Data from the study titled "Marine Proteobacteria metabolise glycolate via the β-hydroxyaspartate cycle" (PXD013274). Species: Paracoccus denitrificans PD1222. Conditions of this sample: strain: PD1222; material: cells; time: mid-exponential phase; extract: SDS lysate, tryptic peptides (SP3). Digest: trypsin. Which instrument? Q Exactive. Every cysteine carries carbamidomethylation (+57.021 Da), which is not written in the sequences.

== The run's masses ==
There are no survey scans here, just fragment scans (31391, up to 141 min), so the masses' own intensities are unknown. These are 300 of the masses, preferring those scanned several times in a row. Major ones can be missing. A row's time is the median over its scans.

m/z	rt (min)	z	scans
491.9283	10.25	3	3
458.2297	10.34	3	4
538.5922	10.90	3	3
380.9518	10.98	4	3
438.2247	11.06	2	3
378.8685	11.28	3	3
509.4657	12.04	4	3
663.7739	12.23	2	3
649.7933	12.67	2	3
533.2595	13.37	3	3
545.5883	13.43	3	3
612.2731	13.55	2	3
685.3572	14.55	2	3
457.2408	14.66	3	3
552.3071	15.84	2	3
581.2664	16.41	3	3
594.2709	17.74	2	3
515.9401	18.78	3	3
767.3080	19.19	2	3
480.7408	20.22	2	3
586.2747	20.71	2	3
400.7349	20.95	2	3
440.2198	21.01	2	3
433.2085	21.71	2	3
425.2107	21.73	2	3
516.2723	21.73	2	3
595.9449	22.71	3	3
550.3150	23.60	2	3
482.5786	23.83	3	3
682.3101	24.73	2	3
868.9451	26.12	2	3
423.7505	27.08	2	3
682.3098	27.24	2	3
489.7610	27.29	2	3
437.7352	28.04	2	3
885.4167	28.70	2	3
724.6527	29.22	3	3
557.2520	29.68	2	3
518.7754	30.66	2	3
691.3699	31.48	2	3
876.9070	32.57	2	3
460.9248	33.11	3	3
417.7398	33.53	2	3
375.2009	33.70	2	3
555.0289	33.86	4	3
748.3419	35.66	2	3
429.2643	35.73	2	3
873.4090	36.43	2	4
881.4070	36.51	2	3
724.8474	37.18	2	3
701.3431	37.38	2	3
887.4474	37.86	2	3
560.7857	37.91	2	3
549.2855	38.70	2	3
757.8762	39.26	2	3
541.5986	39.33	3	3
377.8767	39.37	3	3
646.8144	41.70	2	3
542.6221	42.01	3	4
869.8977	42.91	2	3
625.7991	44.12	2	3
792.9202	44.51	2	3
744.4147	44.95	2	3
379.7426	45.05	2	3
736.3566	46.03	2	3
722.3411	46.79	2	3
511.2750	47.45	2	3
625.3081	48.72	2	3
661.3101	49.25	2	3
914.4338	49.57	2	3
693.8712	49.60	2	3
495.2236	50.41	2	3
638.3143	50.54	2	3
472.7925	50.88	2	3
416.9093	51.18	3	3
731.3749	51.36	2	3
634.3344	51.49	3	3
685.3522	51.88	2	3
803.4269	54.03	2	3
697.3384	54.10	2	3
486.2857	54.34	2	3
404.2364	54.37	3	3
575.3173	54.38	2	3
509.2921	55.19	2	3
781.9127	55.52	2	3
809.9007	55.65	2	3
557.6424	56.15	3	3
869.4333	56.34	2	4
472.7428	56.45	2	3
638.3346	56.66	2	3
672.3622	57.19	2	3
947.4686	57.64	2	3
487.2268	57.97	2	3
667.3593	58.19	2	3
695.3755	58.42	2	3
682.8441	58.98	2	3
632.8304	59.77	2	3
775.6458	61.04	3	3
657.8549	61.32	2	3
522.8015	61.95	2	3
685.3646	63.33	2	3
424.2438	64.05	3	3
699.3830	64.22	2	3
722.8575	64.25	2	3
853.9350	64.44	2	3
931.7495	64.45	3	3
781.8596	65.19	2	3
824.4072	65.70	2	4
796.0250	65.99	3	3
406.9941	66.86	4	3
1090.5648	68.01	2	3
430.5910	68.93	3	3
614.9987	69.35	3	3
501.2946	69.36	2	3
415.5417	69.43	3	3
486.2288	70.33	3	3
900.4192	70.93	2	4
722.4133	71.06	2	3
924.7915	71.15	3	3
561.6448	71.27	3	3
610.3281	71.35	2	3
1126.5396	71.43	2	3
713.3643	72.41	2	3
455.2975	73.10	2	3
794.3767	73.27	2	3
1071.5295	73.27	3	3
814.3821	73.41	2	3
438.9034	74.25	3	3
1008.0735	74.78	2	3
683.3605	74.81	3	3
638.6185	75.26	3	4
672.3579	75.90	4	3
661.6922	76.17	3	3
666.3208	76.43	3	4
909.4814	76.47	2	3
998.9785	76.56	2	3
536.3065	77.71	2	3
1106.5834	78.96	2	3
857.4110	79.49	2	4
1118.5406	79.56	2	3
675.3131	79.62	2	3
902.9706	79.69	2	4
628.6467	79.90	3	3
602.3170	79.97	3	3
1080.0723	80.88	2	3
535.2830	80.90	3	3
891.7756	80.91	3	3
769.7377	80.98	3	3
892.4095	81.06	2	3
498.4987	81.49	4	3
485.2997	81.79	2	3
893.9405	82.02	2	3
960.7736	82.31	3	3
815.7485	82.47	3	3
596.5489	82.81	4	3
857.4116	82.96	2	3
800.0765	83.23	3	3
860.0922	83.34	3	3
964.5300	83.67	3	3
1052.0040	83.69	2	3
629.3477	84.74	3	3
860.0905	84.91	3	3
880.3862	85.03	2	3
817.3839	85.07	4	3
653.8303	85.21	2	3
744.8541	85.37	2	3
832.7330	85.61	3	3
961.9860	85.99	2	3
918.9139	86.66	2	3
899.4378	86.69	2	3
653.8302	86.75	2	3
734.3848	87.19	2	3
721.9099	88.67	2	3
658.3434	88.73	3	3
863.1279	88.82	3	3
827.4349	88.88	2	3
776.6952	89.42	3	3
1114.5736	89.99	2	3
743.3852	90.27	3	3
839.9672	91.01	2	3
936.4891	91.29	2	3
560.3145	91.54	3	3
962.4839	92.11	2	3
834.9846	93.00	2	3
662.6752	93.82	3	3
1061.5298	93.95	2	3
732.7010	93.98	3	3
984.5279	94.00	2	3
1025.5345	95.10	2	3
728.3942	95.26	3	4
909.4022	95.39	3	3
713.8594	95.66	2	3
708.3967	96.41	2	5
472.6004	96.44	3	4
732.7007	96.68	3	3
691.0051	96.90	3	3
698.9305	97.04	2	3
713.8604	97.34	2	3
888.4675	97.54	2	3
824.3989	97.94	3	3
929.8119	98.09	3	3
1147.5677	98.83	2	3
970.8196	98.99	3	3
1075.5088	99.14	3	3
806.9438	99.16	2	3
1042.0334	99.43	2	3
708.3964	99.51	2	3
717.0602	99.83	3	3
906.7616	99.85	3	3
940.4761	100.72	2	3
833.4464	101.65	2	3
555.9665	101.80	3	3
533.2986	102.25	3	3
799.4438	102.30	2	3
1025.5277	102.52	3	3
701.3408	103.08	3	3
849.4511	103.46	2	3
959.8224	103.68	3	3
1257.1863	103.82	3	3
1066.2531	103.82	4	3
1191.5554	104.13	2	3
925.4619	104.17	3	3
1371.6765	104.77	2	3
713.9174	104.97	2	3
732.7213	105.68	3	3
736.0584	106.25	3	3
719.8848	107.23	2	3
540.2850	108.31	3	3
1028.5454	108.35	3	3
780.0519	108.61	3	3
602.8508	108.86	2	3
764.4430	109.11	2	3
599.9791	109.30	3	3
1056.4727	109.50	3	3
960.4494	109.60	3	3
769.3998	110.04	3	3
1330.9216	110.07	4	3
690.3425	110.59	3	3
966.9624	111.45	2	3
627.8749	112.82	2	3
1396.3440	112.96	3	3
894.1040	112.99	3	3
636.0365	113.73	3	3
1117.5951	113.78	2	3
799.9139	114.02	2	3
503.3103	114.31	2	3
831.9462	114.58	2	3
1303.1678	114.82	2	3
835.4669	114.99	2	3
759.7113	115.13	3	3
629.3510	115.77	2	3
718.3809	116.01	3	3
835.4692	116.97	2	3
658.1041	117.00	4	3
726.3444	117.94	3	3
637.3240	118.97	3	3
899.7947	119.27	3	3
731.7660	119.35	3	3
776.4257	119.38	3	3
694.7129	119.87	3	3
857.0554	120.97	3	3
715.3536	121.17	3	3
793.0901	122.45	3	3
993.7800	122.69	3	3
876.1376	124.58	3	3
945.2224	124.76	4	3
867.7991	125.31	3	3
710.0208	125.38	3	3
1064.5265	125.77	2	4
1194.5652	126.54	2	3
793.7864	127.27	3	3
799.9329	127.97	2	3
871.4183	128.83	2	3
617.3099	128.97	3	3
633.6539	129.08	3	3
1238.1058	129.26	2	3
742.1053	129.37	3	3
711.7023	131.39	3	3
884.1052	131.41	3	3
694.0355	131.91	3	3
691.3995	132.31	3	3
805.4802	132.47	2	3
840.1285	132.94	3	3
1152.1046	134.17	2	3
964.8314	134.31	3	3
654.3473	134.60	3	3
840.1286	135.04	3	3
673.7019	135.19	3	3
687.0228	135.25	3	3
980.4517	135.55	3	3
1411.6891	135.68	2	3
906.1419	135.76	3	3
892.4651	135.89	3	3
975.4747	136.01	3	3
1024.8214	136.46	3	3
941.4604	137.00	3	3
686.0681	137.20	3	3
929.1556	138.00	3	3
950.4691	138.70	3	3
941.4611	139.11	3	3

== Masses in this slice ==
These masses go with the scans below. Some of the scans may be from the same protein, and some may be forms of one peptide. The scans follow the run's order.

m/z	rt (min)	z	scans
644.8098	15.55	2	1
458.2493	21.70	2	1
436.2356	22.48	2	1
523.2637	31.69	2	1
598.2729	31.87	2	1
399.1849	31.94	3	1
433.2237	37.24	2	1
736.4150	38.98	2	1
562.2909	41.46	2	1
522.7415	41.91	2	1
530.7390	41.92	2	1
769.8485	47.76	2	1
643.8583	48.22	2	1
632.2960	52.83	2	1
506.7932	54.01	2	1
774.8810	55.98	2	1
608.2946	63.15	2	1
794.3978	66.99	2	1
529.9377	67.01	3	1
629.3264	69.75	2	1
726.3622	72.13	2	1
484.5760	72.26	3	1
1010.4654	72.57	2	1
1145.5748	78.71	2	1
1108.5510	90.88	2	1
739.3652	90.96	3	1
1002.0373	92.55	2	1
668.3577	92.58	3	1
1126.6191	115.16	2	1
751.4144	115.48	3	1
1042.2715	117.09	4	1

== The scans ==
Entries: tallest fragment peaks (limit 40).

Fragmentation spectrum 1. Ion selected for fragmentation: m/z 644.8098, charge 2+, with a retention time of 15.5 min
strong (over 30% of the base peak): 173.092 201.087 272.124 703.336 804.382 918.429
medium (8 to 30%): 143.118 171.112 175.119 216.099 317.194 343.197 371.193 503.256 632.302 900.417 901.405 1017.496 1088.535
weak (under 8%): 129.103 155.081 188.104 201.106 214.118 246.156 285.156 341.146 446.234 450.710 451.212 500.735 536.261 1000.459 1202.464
Candidates, best first:
  AEAVNTAEGEAAR (confidence 0.99)
Assigned peaks:
143.118 → internal AV-CO
171.112 → internal AV
173.092 → a2
175.119 → y1
188.104 → internal NT-CO
201.087 → b2
214.118 → internal VN
216.099 → internal NT
246.156 → y2
272.124 → b3
285.156 → internal AVN
317.194 → y3
343.197 → a4
371.193 → b4
446.234 → y4
450.710 → y9-H2O++
451.212 → y9-H2O++ iso1
500.735 → y10-NH3++
503.256 → y5
536.261 → y11-NH3++
632.302 → y6
703.336 → y7
804.382 → y8
900.417 → y9-H2O
901.405 → y9-NH3
918.429 → y9
1000.459 → y10-NH3
1017.496 → y10
1088.535 → y11

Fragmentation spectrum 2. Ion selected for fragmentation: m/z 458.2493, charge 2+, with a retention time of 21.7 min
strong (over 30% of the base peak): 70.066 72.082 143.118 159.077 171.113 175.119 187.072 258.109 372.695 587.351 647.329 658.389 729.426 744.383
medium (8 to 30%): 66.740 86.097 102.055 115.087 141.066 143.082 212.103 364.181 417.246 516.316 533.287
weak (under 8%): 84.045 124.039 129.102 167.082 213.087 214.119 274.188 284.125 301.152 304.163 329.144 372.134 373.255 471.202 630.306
Candidates, best first:
  GEAAAVIER (confidence 0.99)
Assigned peaks:
72.082 → Imm-V
84.045 → Imm-E-H2O
86.097 → Imm-L/I
102.055 → Imm-E
115.087 → internal AA-CO
143.082 → internal AA
159.077 → a2
175.119 → y1
187.072 → b2
214.119 → internal AAA
258.109 → b3
301.152 → a4
304.163 → y2
329.144 → b4
417.246 → y3
516.316 → y4
587.351 → y5
658.389 → y6
729.426 → y7
Another precursor seems to contribute: AVPNCVVR [z=2] - b2 171.113, y2 274.188, y3 373.255, y4 533.287, y5 647.329, y6 744.383

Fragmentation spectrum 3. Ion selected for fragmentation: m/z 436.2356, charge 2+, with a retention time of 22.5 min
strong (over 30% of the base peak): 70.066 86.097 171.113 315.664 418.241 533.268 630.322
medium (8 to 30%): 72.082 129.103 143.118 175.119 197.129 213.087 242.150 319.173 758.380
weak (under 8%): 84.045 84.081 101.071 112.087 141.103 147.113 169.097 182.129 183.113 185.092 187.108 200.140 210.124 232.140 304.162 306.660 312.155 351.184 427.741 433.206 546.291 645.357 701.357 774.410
Candidates, best first:
  LGAPDVSGR (confidence 0.99)
Assigned peaks:
70.066 → Imm-P
72.082 → Imm-V
86.097 → Imm-L/I
112.087 → Imm-R-NH3
141.103 → internal AP-CO
143.118 → a2
169.097 → internal AP
171.113 → b2
175.119 → y1
185.092 → internal PD-CO
187.108 → internal VS
213.087 → internal PD
232.140 → y2
242.150 → b3
306.660 → y6-H2O++
312.155 → internal PDV
315.664 → y6++
319.173 → y3
351.184 → y7++
418.241 → y4
533.268 → y5
630.322 → y6
701.357 → y7
758.380 → y8

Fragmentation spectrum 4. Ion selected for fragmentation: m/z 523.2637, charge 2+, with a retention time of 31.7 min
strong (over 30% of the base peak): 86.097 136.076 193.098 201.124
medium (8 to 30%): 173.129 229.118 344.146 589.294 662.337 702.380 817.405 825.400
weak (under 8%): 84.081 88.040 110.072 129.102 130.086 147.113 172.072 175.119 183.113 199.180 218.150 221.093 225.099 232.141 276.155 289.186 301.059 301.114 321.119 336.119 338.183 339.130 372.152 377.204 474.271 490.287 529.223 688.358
Candidates, best first:
  DLDIDNAAAK (confidence 0.99)
Assigned peaks:
84.081 → Imm-K-NH3
86.097 → Imm-L/I
88.040 → a1
129.102 → y1-H2O
130.086 → y1-NH3
147.113 → y1
201.124 → a2
218.150 → y2
229.118 → b2
289.186 → y3
301.114 → internal DNA
344.146 → b3
372.152 → internal DNAA
474.271 → y5
589.294 → y6
702.380 → y7
817.405 → y8
Another precursor seems to contribute: GYYGDLTEK [z=2] - b2 221.093, y2 276.155, y3 377.204, y4 490.287, y6 662.337, y7 825.400

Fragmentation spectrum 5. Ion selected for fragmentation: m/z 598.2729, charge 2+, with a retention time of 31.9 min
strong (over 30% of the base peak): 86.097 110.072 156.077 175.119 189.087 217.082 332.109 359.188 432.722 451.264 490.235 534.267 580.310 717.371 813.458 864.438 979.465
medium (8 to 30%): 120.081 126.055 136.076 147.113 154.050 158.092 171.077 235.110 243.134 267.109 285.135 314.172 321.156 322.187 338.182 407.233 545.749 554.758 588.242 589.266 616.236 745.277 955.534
Candidates, best first:
  SEDFHEIYR (confidence 0.99)
Assigned peaks:
86.097 → Imm-L/I
110.072 → Imm-H
120.081 → Imm-F
136.076 → Imm-Y
158.092 → y1-NH3
175.119 → y1
189.087 → a2
217.082 → b2
243.134 → internal EI
267.109 → internal HE
285.135 → internal FH
321.156 → y2-NH3
332.109 → b3
338.182 → y2
359.188 → y5++
432.722 → y6++
451.264 → y3
490.235 → y7++
545.749 → y8-H2O++
554.758 → y8++
580.310 → y4
588.242 → a5
589.266 → prec-H2O++
616.236 → b5
717.371 → y5
745.277 → b6
864.438 → y6
979.465 → y7

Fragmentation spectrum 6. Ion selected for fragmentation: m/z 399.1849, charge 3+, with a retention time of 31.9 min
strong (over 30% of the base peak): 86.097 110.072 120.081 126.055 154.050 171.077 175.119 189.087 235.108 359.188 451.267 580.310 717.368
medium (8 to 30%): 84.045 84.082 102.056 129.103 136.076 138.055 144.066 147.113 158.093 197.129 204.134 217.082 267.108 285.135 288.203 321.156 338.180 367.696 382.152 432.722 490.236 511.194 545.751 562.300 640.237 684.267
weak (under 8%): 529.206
The same neutral mass as scan 5, in a different charge state and at about the same time. Recurring here: scan 5's y1, y2, y3, y4, y5, y5++, y6++ and y7++.
Candidates, best first:
  SEDFHEIYR (confidence 0.99)
Assigned peaks:
84.045 → Imm-E-H2O
86.097 → Imm-L/I
102.056 → Imm-E
110.072 → Imm-H
120.081 → Imm-F
136.076 → Imm-Y
158.093 → y1-NH3
175.119 → y1
189.087 → a2
217.082 → b2
267.108 → internal HE
285.135 → internal FH
321.156 → y2-NH3
338.180 → y2
359.188 → y5++
432.722 → y6++
451.267 → y3
490.236 → y7++
529.206 → internal EDFH
545.751 → y8-H2O++
562.300 → y4-H2O
580.310 → y4
717.368 → y5

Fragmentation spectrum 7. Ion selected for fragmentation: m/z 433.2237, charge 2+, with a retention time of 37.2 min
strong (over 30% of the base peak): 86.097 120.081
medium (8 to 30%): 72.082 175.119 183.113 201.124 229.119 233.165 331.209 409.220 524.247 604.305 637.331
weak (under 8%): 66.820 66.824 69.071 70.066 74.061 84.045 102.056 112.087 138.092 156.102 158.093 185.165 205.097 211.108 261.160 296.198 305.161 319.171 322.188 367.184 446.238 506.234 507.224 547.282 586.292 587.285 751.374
Candidates, best first:
  EVIDSFR (confidence 0.99)
Assigned peaks:
72.082 → Imm-V
84.045 → Imm-E-H2O
86.097 → Imm-L/I
102.056 → a1
112.087 → Imm-R-NH3
120.081 → Imm-F
158.093 → y1-NH3
175.119 → y1
201.124 → a2
211.108 → b2-H2O
229.119 → b2
305.161 → y2-NH3
319.171 → y5++
322.188 → y2
409.220 → y3
506.234 → y4-H2O
507.224 → y4-NH3
524.247 → y4
637.331 → y5

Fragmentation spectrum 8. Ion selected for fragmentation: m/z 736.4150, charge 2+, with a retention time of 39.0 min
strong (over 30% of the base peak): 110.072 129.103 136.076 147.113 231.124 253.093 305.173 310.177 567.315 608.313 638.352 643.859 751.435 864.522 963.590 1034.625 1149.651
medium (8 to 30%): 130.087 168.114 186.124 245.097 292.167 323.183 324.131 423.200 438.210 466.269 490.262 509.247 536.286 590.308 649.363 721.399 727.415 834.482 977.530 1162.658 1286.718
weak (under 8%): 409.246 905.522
Candidates, best first:
  GKHDAVLIATGVYK (confidence 0.99)
Assigned peaks:
110.072 → Imm-H
129.103 → y1-H2O
130.087 → y1-NH3
136.076 → Imm-Y
147.113 → y1
168.114 → b2-H2O
186.124 → b2
253.093 → internal HD
292.167 → y2-H2O
305.173 → b3-H2O
310.177 → y2
323.183 → b3
324.131 → internal HDA
409.246 → y3
423.200 → internal HDAV
438.210 → b4
466.269 → y4
509.247 → b5
567.315 → y5
590.308 → b6-H2O
608.313 → b6
638.352 → y6
643.859 → y12++
721.399 → b7
727.415 → prec-H2O++
751.435 → y7
834.482 → b8
864.522 → y8
905.522 → b9
963.590 → y9
1034.625 → y10
1149.651 → y11
1162.658 → b12
1286.718 → y12

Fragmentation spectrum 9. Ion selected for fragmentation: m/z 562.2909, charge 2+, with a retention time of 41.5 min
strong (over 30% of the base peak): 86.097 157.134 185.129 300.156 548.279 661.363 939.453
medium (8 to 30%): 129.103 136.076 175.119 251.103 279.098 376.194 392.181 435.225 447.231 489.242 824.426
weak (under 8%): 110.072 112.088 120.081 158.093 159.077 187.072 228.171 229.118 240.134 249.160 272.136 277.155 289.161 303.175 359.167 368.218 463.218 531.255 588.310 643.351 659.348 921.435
Candidates, best first:
  ALDYLTASNR (confidence 0.99)
Assigned peaks:
86.097 → Imm-L/I
112.088 → Imm-R-NH3
136.076 → Imm-Y
157.134 → a2
158.093 → y1-NH3
159.077 → internal AS
175.119 → y1
185.129 → b2
229.118 → internal LD
249.160 → internal YL-CO
251.103 → internal DY-CO
272.136 → y2-NH3
277.155 → internal YL
279.098 → internal DY
289.161 → y2
300.156 → b3
359.167 → y3-NH3
376.194 → y3
392.181 → internal LDY
435.225 → a4
447.231 → y4
463.218 → b4
531.255 → y5-NH3
548.279 → y5
643.351 → y6-H2O
661.363 → y6
824.426 → y7
921.435 → y8-H2O
939.453 → y8

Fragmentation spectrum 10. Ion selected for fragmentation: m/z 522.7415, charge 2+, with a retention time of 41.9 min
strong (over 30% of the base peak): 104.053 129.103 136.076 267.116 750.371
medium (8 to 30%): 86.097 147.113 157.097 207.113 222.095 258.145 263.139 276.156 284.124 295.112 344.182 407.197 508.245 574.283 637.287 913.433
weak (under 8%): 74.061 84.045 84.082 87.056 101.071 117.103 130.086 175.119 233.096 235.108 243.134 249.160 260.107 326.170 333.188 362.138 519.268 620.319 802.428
Candidates, best first:
  MYLETMEK (confidence 0.99)
Assigned peaks:
74.061 → Imm-T
84.045 → Imm-E-H2O
84.082 → Imm-K-NH3
86.097 → Imm-L/I
104.053 → Imm-M
129.103 → y1-H2O
130.086 → y1-NH3
136.076 → Imm-Y
147.113 → y1
233.096 → internal TM
243.134 → internal LE
258.145 → y2-H2O
267.116 → a2
276.156 → y2
295.112 → b2
326.170 → internal LET-H2O
344.182 → internal LET
362.138 → internal ETM
407.197 → y3
508.245 → y4
637.287 → y5
750.371 → y6
913.433 → y7

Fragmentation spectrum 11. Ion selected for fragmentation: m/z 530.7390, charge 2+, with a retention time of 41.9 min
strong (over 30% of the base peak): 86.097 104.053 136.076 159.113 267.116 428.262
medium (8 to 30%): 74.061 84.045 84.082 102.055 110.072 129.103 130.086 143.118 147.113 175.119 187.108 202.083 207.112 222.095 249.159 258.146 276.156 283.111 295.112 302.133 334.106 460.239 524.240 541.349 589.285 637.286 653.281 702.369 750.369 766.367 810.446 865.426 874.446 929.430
Relative to scan 10, this peptide measures about 16.00 Da heavier. Recurring here: scan 10's b2, y1 and y2. Shifted by that mass: scan 10's y4 to 524.240, y5 to 653.281, y6 to 766.367, y7 to 929.430.
Candidates, best first:
  MYLETM[Oxidation]EK (confidence 0.99)
Assigned peaks:
74.061 → Imm-T
84.045 → Imm-E-H2O
84.082 → Imm-K-NH3
86.097 → Imm-L/I
102.055 → Imm-E
104.053 → Imm-M
129.103 → y1-H2O
130.086 → y1-NH3
136.076 → Imm-Y
147.113 → y1
258.146 → y2-H2O
267.116 → a2
276.156 → y2
295.112 → b2
460.239 → y4-CH4SO
524.240 → y4
589.285 → y5-CH4SO
653.281 → y5
702.369 → y6-CH4SO
766.367 → y6
929.430 → y7

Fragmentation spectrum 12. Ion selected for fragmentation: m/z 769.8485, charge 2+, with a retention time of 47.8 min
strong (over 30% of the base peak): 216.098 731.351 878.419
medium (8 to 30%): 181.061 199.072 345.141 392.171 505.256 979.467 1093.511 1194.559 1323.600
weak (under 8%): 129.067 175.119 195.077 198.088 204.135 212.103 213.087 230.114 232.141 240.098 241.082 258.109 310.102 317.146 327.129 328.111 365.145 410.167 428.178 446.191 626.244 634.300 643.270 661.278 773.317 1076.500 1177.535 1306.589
Candidates, best first:
  SQETNTFPEICGR (confidence 0.99)
Assigned peaks:
175.119 → y1
198.088 → b2-H2O
199.072 → b2-NH3
216.098 → b2
230.114 → internal QE-CO
232.141 → y2
240.098 → internal QE-H2O
258.109 → internal QE
317.146 → a3
327.129 → b3-H2O
328.111 → b3-NH3
345.141 → b3
392.171 → y3
428.178 → b4-H2O
446.191 → b4
505.256 → y4
634.300 → y5
643.270 → b6-H2O
661.278 → b6
731.351 → y6
878.419 → y7
979.467 → y8
1093.511 → y9
1177.535 → y10-NH3
1194.559 → y10
1323.600 → y11

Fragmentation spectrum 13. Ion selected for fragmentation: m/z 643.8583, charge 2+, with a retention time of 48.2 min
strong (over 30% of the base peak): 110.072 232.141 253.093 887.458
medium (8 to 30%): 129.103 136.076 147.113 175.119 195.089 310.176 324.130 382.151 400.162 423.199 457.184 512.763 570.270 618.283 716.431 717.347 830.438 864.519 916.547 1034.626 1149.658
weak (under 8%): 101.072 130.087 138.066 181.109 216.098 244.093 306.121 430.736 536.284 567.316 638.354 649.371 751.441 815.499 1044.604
Compared with scan 8, this peptide measures about 185.11 Da lighter. Recurring here: that scan's y1, y2, y5, y6, y7, y8, y10 and y11. Moved by the same mass: scan 8's b4 to 253.093 (b2 here), b5 to 324.130 (b3 here), b6 to 423.199 (b4 here), b7 to 536.284 (b5 here), b8 to 649.371 (b6 here).
Candidates, best first:
  HDAVLIATGVYK (confidence 0.99)
Assigned peaks:
110.072 → Imm-H
129.103 → y1-H2O
130.087 → y1-NH3
136.076 → Imm-Y
147.113 → y1
253.093 → b2
306.121 → b3-H2O
310.176 → y2
324.130 → b3
423.199 → b4
430.736 → b9-H2O++
536.284 → b5
567.316 → y5
638.354 → y6
649.371 → b6
751.441 → y7
864.519 → y8
1034.626 → y10
1149.658 → y11
Another precursor seems to contribute: DFHGLVAEADGR [z=2] - y1 175.119, y2 232.141, b3 400.162, b4 457.184, b5 570.270, y6 618.283, y8 830.438, y9 887.458

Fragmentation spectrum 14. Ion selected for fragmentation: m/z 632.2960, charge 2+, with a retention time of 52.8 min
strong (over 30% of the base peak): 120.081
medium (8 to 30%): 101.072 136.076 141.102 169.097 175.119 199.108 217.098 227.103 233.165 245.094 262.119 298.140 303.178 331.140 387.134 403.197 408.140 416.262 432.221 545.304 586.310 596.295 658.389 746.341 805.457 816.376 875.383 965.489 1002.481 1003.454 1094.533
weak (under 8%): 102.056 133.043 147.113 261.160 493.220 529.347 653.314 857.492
Candidates, best first:
  FNSVYDEYVK (confidence 0.85)
Assigned peaks:
102.056 → Imm-E
120.081 → Imm-F
136.076 → Imm-Y
147.113 → y1
245.094 → b2-NH3
262.119 → b2
331.140 → b3-H2O
408.140 → internal YDE
653.314 → y5
816.376 → y6
1002.481 → y8
Another precursor seems to contribute: APECFIIEQR [z=2] - b2 169.097, y1 175.119, b3 298.140, y2 303.178, y3 432.221, y4 545.304, y5 658.389, y6 805.457, y7 965.489, y8 1094.533

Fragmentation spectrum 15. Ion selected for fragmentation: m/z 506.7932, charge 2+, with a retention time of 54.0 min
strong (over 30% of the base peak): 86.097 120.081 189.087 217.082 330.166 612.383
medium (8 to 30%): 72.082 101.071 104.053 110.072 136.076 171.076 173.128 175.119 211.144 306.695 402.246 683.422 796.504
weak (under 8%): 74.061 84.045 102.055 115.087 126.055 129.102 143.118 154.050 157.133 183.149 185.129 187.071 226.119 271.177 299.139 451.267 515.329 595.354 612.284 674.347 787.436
Candidates, best first:
  SELAPILNR (confidence 0.99)
Assigned peaks:
84.045 → Imm-E-H2O
86.097 → Imm-L/I
102.055 → Imm-E
157.133 → internal LA-CO
175.119 → y1
183.149 → internal PI-CO
185.129 → internal LA
189.087 → a2
211.144 → internal PI
217.082 → b2
306.695 → y5++
330.166 → b3
402.246 → y3
515.329 → y4
595.354 → y5-NH3
612.383 → y5
683.422 → y6
796.504 → y7

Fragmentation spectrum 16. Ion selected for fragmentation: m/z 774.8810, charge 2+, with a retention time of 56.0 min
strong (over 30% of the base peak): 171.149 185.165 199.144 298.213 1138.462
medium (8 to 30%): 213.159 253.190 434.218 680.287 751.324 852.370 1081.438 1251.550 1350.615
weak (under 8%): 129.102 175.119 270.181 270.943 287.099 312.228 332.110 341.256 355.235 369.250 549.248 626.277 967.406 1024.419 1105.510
Candidates, best first:
  VVVIGGGDTAMDCVR (confidence 0.99)
Assigned peaks:
171.149 → a2
175.119 → y1
185.165 → internal VI-CO
199.144 → b2
213.159 → internal VI
270.181 → internal VIG
287.099 → internal GGGD
298.213 → b3
312.228 → internal VVI
369.250 → internal VVIG
434.218 → y3
549.248 → y4
626.277 → y12++
680.287 → y5
751.324 → y6
852.370 → y7
967.406 → y8
1024.419 → y9
1081.438 → y10
1138.462 → y11
1251.550 → y12
1350.615 → y13

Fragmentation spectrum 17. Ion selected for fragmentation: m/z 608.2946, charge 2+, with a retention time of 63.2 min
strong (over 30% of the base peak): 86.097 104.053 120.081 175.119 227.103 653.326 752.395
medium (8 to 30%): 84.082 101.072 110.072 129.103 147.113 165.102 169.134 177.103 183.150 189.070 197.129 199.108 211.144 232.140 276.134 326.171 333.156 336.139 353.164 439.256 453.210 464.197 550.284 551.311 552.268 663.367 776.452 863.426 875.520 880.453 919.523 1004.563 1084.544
Candidates, best first:
  MGFQVTVYDR (confidence 0.99)
Assigned peaks:
101.072 → Imm-Q
104.053 → Imm-M
120.081 → Imm-F
175.119 → y1
189.070 → b2
276.134 → internal FQ
333.156 → internal GFQ
336.139 → b3
453.210 → y3
464.197 → b4
653.326 → y5
752.395 → y6
863.426 → y7-NH3
880.453 → y7
1084.544 → y9

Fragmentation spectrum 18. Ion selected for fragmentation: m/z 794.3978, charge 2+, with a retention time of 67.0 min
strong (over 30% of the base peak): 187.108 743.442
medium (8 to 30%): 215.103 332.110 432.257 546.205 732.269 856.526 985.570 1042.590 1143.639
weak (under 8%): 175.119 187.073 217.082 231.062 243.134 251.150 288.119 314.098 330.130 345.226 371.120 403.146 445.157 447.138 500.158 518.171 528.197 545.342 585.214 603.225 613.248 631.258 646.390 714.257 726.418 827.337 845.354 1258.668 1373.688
Candidates, best first:
  DVDDTGEIPTISAVR (confidence 0.99)
Assigned peaks:
175.119 → y1
187.073 → internal GE
187.108 → a2
215.103 → b2
217.082 → internal DT
231.062 → internal DD
243.134 → internal EI
288.119 → internal TGE
314.098 → internal DDT-H2O
330.130 → b3
332.110 → internal DDT
345.226 → y3
403.146 → internal DTGE
432.257 → y4
445.157 → b4
528.197 → b5-H2O
545.342 → y5
546.205 → b5
585.214 → b6-H2O
603.225 → b6
646.390 → y6
714.257 → b7-H2O
726.418 → y7-NH3
732.269 → b7
743.442 → y7
827.337 → b8-H2O
845.354 → b8
856.526 → y8
985.570 → y9
1042.590 → y10
1143.639 → y11
1258.668 → y12
1373.688 → y13

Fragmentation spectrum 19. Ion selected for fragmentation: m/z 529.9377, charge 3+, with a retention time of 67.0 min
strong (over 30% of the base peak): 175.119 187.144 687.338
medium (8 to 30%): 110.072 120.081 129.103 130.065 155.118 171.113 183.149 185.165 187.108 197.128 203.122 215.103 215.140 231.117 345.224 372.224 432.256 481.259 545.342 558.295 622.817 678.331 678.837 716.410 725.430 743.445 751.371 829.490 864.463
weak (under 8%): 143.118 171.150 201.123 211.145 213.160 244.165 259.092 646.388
Same neutral mass as scan 18, at another charge and at about the same time. Recurring here: scan 18's b2, y1, y3, y4, y5, y6 and y7.
Candidates, best first:
  DVDDTGEIPTISAVR (confidence 0.90)
Assigned peaks:
175.119 → y1
187.108 → a2
215.103 → b2
345.224 → y3
372.224 → y7++
432.256 → y4
545.342 → y5
646.388 → y6
678.837 → y13-NH3++
725.430 → y7-H2O
743.445 → y7

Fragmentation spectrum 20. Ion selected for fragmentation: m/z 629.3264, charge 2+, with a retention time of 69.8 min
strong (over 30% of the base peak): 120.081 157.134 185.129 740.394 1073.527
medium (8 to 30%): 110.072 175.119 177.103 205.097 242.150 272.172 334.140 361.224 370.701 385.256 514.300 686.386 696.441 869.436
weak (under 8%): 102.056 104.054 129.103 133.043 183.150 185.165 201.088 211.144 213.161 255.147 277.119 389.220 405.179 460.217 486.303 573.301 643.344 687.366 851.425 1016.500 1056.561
Candidates, best first:
  ALGFEPEELPR (confidence 0.99)
Assigned peaks:
102.056 → Imm-E
120.081 → Imm-F
157.134 → a2
175.119 → y1
177.103 → internal GF-CO
183.150 → internal LP-CO
185.129 → b2
205.097 → internal GF
211.144 → internal LP
242.150 → b3
255.147 → y2-NH3
272.172 → y2
277.119 → internal FE
334.140 → internal GFE
361.224 → a4
370.701 → y6++
385.256 → y3
389.220 → b4
514.300 → y4
643.344 → y5
740.394 → y6
851.425 → y7-H2O
869.436 → y7
1016.500 → y8
1073.527 → y9

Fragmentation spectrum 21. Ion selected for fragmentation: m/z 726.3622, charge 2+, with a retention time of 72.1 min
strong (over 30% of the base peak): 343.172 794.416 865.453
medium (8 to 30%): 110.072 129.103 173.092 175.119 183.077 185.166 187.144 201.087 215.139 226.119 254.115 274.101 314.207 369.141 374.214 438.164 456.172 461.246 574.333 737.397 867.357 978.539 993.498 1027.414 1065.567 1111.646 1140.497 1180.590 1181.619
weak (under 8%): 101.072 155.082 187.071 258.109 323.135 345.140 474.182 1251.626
Candidates, best first:
  EAADSIAGYLSGAAR (confidence 0.99)
Assigned peaks:
173.092 → a2
175.119 → y1
183.077 → b2-H2O
187.071 → internal AD
201.087 → b2
254.115 → b3-H2O
258.109 → internal AAD
274.101 → internal ADS
345.140 → internal AADS
369.141 → b4-H2O
374.214 → y4
456.172 → b5-H2O
461.246 → y5
474.182 → b5
574.333 → y6
737.397 → y7
794.416 → y8
865.453 → y9
978.539 → y10
1065.567 → y11
1180.590 → y12
1251.626 → y13

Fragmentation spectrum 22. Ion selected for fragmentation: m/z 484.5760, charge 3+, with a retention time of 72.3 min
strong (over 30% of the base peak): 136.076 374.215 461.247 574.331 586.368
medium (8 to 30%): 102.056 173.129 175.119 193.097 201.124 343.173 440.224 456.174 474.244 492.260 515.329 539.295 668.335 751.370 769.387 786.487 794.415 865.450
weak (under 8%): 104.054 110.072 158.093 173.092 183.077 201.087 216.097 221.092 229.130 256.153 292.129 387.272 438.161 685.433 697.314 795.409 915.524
Same neutral mass as scan 21, at another charge and at about the same time. The peaks in common include that scan's b2, y1, y4, y5, y6, y8 and y9.
Candidates, best first:
  EAADSIAGYLSGAAR (confidence 0.99)
Assigned peaks:
102.056 → a1
136.076 → Imm-Y
158.093 → y1-NH3
173.092 → a2
173.129 → internal SI-CO
175.119 → y1
183.077 → b2-H2O
193.097 → internal GY-CO
201.087 → b2
201.124 → internal SI
216.097 → internal SGA
221.092 → internal GY
229.130 → y2-NH3
292.129 → internal AGY
374.215 → y4
456.174 → b5-H2O
461.247 → y5
574.331 → y6
697.314 → b8-H2O
794.415 → y8
865.450 → y9
Another precursor seems to contribute: RADPVETVAQVLR [z=3] - b3 343.173, y3 387.272, b4 440.224, y4 515.329, b5 539.295, y5 586.368, b6 668.335, y6 685.433, b7 769.387, y7 786.487, y8 915.524

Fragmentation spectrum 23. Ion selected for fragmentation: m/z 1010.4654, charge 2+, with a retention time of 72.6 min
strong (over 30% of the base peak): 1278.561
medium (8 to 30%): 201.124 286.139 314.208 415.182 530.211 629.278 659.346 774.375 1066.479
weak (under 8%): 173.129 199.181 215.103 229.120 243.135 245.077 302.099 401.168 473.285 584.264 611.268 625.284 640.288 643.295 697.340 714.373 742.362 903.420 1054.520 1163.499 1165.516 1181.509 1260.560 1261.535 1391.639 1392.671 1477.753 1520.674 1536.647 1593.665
Candidates, best first:
  VDLGDEIPDYEDGELNAR (confidence 0.99)
Assigned peaks:
201.124 → internal DL-CO
215.103 → b2
229.120 → internal DL
243.135 → internal EI
245.077 → internal DE
286.139 → internal DLG
302.099 → internal GDE
401.168 → internal DLGD
415.182 → internal LGDE
473.285 → y4
611.268 → b6-H2O
629.278 → b6
659.346 → y6
742.362 → b7
774.375 → y7
903.420 → y8
1066.479 → y9
1163.499 → y10-H2O
1181.509 → y10
1260.560 → y11-H2O
1261.535 → y11-NH3
1278.561 → y11
1391.639 → y12
1520.674 → y13

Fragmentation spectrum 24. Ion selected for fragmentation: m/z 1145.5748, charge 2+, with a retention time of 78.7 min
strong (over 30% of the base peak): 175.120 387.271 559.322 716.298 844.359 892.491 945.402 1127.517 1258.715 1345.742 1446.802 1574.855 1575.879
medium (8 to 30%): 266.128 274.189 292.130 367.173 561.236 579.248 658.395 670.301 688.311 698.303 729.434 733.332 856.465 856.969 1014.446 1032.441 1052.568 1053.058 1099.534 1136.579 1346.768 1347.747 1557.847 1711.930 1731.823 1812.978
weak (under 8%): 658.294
Candidates, best first:
  ADYQTHQTSLPGVYAVGDIVR (confidence 0.99)
Assigned peaks:
175.120 → y1
266.128 → internal HQ
274.189 → y2
292.130 → internal YQ
367.173 → internal QTH
387.271 → y3
559.322 → y5
561.236 → b5-H2O
579.248 → b5
658.395 → y6
688.311 → a6
698.303 → b6-H2O
716.298 → b6
729.434 → y7
844.359 → b7
856.465 → y16++
856.969 → y16++ iso1
892.491 → y8
945.402 → b8
1014.446 → b9-H2O
1032.441 → b9
1127.517 → b10-H2O
1136.579 → prec-H2O++
1258.715 → y12
1345.742 → y13
1446.802 → y14
1557.847 → y15-NH3
1574.855 → y15
1711.930 → y16
1731.823 → b16
1812.978 → y17

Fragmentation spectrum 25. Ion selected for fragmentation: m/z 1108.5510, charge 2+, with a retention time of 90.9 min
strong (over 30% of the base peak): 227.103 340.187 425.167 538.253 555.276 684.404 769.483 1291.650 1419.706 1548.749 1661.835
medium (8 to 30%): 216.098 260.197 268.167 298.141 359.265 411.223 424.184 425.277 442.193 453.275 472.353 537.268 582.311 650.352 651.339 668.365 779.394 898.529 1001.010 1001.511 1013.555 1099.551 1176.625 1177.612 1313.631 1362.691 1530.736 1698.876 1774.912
Candidates, best first:
  QSPELIEGADYDEPAELVIK (confidence 0.99)
Assigned peaks:
216.098 → b2
227.103 → internal PE
260.197 → y2
298.141 → internal EPA
340.187 → internal PEL
359.265 → y3
411.223 → internal PAEL
424.184 → b4-H2O
425.167 → b4-NH3
442.193 → b4
453.275 → internal PELI
472.353 → y4
537.268 → b5-H2O
538.253 → b5-NH3
555.276 → b5
582.311 → internal PELIE
650.352 → b6-H2O
651.339 → b6-NH3
668.365 → b6
769.483 → y7
779.394 → b7-H2O
898.529 → y8
1001.010 → y18++
1001.511 → y18++ iso1
1013.555 → y9
1099.551 → prec-H2O++
1176.625 → y10
1291.650 → y11
1362.691 → y12
1419.706 → y13
1530.736 → y14-H2O
1548.749 → y14
1661.835 → y15
1774.912 → y16

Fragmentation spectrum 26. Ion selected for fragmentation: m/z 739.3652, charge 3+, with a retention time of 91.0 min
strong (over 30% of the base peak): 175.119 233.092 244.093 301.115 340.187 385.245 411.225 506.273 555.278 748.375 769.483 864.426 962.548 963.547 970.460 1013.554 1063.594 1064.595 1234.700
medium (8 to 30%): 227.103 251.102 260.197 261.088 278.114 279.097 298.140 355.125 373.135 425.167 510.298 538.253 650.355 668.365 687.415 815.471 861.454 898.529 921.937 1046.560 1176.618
Same neutral mass as scan 25, in a different charge state and at about the same time. Recurring here: scan 25's b5, b6, y2, y7, y8, y9 and y10.
Candidates, best first:
  QSPELIEGADYDEPAELVIK (confidence 0.90)
Assigned peaks:
260.197 → y2
298.140 → internal EPA
340.187 → internal PEL
373.135 → internal EGAD
385.245 → y7++
411.225 → internal PAEL
425.167 → b4-NH3
538.253 → b5-NH3
555.278 → b5
650.355 → b6-H2O
668.365 → b6
769.483 → y7
898.529 → y8
1013.554 → y9
1176.618 → y10
Another precursor seems to contribute: DQGLTFQALQSLR [z=2] - y1 175.119, b2 244.093, b3 301.115, y6 687.415, y7 815.471, y8 962.548, y9 1063.594

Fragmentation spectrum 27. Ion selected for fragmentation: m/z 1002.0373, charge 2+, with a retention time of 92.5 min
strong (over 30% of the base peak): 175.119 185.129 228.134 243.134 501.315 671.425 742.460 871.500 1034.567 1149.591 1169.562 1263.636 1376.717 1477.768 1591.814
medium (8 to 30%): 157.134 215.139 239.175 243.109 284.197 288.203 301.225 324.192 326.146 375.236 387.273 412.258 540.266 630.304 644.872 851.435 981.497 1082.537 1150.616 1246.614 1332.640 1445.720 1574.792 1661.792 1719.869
Candidates, best first:
  LAVQNTLNDYEAGINVLR (confidence 0.90)
Assigned peaks:
157.134 → a2
175.119 → y1
185.129 → b2
215.139 → internal TL
228.134 → internal VQ
243.109 → internal QN
284.197 → b3
288.203 → y2
387.273 → y3
412.258 → b4
501.315 → y4
671.425 → y6
742.460 → y7
851.435 → y15-H2O++
871.500 → y8
1034.567 → y9
1149.591 → y10
1246.614 → y11-NH3
1263.636 → y11
1332.640 → b12
1376.717 → y12
1477.768 → y13
1574.792 → y14-NH3
1591.814 → y14
1719.869 → y15

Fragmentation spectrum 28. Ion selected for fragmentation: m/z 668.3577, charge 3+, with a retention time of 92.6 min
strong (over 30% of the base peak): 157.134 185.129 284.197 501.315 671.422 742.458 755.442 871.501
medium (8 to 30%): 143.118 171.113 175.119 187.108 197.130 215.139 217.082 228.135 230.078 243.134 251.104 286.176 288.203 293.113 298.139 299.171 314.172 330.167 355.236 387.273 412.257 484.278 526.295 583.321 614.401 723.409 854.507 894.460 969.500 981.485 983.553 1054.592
Same neutral mass as scan 27, in a different charge state and at about the same time. Shared peaks include that scan's b4, y1, y2, y3, y4, y6, y7 and y8.
Candidates, best first:
  LAVQNTLNDYEAGINVLR (confidence 0.99)
Assigned peaks:
143.118 → internal AV-CO
157.134 → a2
171.113 → internal AV
175.119 → y1
185.129 → b2
197.130 → internal TL-H2O
215.139 → internal TL
228.135 → internal VQ
230.078 → internal ND
284.197 → b3
288.203 → y2
293.113 → internal YE
299.171 → internal AVQ
387.273 → y3
412.257 → b4
501.315 → y4
526.295 → b5
614.401 → y5
671.422 → y6
723.409 → b7-NH3
742.458 → y7
871.501 → y8
969.500 → b9

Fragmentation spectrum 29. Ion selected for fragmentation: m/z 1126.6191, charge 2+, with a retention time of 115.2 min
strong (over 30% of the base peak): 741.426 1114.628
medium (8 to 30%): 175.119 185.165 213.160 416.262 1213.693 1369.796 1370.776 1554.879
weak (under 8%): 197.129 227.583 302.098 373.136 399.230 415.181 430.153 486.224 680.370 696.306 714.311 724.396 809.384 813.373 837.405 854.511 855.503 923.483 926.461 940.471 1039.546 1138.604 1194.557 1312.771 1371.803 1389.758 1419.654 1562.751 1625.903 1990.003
Candidates, best first:
  VILDGEAGQGVVPYLPLDQLR (confidence 0.99)
Assigned peaks:
175.119 → y1
185.165 → a2
197.129 → internal VP
213.160 → b2
302.098 → internal DGE
373.136 → internal DGEA
399.230 → y3-NH3
415.181 → internal LDGE
416.262 → y3
680.370 → b7-H2O
724.396 → y6-NH3
741.426 → y6
854.511 → y7
940.471 → b10
1039.546 → b11
1114.628 → y9
1138.604 → b12
1213.693 → y10
1312.771 → y11
1369.796 → y12
1554.879 → y14
1625.903 → y15

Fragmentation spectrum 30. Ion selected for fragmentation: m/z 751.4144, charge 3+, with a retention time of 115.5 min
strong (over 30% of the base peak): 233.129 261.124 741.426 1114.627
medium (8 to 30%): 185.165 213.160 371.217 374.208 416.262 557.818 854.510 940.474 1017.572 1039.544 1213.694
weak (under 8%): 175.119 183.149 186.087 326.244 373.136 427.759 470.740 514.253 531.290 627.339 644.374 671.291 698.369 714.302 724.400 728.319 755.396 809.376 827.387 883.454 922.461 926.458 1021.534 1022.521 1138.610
The same neutral mass as scan 29, in a different charge state and at about the same time. Recurring here: scan 29's b11, b12, y1, y3, y6, y7, y9 and y10.
Candidates, best first:
  VILDGEAGQGVVPYLPLDQLR (confidence 0.99)
Assigned peaks:
175.119 → y1
185.165 → a2
186.087 → internal GQ
213.160 → b2
233.129 → internal PY-CO
261.124 → internal PY
326.244 → b3
371.217 → y6++
373.136 → internal DGEA
374.208 → internal PYL
416.262 → y3
427.759 → y7++
531.290 → y4
557.818 → y9++
627.339 → b6
644.374 → y5
698.369 → b7
724.400 → y6-NH3
741.426 → y6
755.396 → b8
854.510 → y7
883.454 → b9
922.461 → b10-H2O
940.474 → b10
1017.572 → y8
1021.534 → b11-H2O
1022.521 → b11-NH3
1039.544 → b11
1114.627 → y9
1138.610 → b12
1213.694 → y10

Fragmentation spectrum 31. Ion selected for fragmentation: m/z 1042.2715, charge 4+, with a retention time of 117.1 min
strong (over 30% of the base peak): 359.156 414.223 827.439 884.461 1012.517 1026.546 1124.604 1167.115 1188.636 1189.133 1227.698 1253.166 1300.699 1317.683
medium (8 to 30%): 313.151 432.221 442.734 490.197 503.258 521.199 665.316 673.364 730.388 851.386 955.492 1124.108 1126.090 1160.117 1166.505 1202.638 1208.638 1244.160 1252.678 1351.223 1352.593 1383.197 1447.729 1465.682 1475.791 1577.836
Candidates, best first:
  YITDTAWEEGWITPVAPTQERPESIGIIGAGPGGLAAADR (confidence 0.90)
Assigned peaks:
359.156 → internal TQE
414.223 → y9++
432.221 → y4
442.734 → y10++
503.258 → y5
665.316 → b6
673.364 → y7
730.388 → y8
827.439 → y9
851.386 → b7
884.461 → y10
955.492 → y11
1012.517 → y12
1166.505 → b10
1167.115 → y24++
1202.638 → y25++
1300.699 → y27++
1351.223 → y28++
1352.593 → b11
1465.682 → b12

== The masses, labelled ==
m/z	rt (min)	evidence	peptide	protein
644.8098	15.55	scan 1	AEAVNTAEGEAAR	Protein HflK (A1B893)
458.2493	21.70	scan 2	GEAAAVIER	Protein HflK (A1B893)
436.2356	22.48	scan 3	LGAPDVSGR	Glutamate synthase (NADPH) small subunit (A1AZA8)
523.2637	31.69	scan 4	DLDIDNAAAK	Glutamate synthase (NADPH) small subunit (A1AZA8)
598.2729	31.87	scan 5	SEDFHEIYR	Glutamate synthase (NADPH) small subunit (A1AZA8)
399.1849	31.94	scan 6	SEDFHEIYR	Glutamate synthase (NADPH) small subunit (A1AZA8)
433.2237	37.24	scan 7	EVIDSFR	Protein HflK (A1B893)
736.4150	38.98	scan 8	GKHDAVLIATGVYK	Glutamate synthase (NADPH) small subunit (A1AZA8)
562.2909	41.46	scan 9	ALDYLTASNR	Glutamate synthase (NADPH) small subunit (A1AZA8)
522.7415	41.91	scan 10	MYLETMEK	Protein HflK (A1B893)
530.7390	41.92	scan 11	MYLETM[Oxidation]EK	Protein HflK (A1B893)
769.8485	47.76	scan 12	SQETNTFPEICGR	Glutamate synthase (NADPH) small subunit (A1AZA8)
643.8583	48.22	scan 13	HDAVLIATGVYK	Glutamate synthase (NADPH) small subunit (A1AZA8)
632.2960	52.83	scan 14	FNSVYDEYVK	Protein HflK (A1B893)
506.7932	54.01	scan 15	SELAPILNR	Protein HflK (A1B893)
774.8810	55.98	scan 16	VVVIGGGDTAMDCVR	Glutamate synthase (NADPH) small subunit (A1AZA8)
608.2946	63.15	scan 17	MGFQVTVYDR	Glutamate synthase (NADPH) small subunit (A1AZA8)
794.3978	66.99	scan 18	DVDDTGEIPTISAVR	Glutamate synthase (NADPH) small subunit (A1AZA8)
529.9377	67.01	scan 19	DVDDTGEIPTISAVR	Glutamate synthase (NADPH) small subunit (A1AZA8)
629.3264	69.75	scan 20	ALGFEPEELPR	Glutamate synthase (NADPH) small subunit (A1AZA8)
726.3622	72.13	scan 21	EAADSIAGYLSGAAR	Glutamate synthase (NADPH) small subunit (A1AZA8)
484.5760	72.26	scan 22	EAADSIAGYLSGAAR	Glutamate synthase (NADPH) small subunit (A1AZA8)
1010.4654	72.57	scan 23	VDLGDEIPDYEDGELNAR	Glutamate synthase (NADPH) small subunit (A1AZA8)
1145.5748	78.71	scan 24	ADYQTHQTSLPGVYAVGDIVR	Glutamate synthase (NADPH) small subunit (A1AZA8)
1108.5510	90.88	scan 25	QSPELIEGADYDEPAELVIK	Glutamate synthase (NADPH) small subunit (A1AZA8)
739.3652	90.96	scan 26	QSPELIEGADYDEPAELVIK	Glutamate synthase (NADPH) small subunit (A1AZA8)
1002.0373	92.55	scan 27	LAVQNTLNDYEAGINVLR	Protein HflK (A1B893)
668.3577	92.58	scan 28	LAVQNTLNDYEAGINVLR	Protein HflK (A1B893)
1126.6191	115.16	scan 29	VILDGEAGQGVVPYLPLDQLR	Protein HflK (A1B893)
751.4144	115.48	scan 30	VILDGEAGQGVVPYLPLDQLR	Protein HflK (A1B893)
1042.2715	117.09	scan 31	YITDTAWEEGWITPVAPTQERPESIGIIGAGPGGLAAADR	Glutamate synthase (NADPH) small subunit (A1AZA8)

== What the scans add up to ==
- Scans 1, 2, 7, 10, 11, 14, 15, 27, 28, 29 and 30: 8 peptides of Protein HflK (Pden_3670, A1B893). These scans cover residues 223-231, 242-259, 270-276, 305-313, 319-341, 350-357 and 365-385 of its 399 residues.
- Scans 3, 4, 5, 6, 8, 9, 12, 13, 16, 17, 18, 19, 20, 21, 22, 23, 24, 25, 26 and 31: 16 peptides of Glutamate synthase (NADPH) small subunit (Pden_0490, A1AZA8). These scans cover residues 26-34, 85-97, 127-166, 170-179, 232-245, 248-257, 262-289, 293-307, 369-383, 389-428, 445-465 and 479-493 of its 497 residues.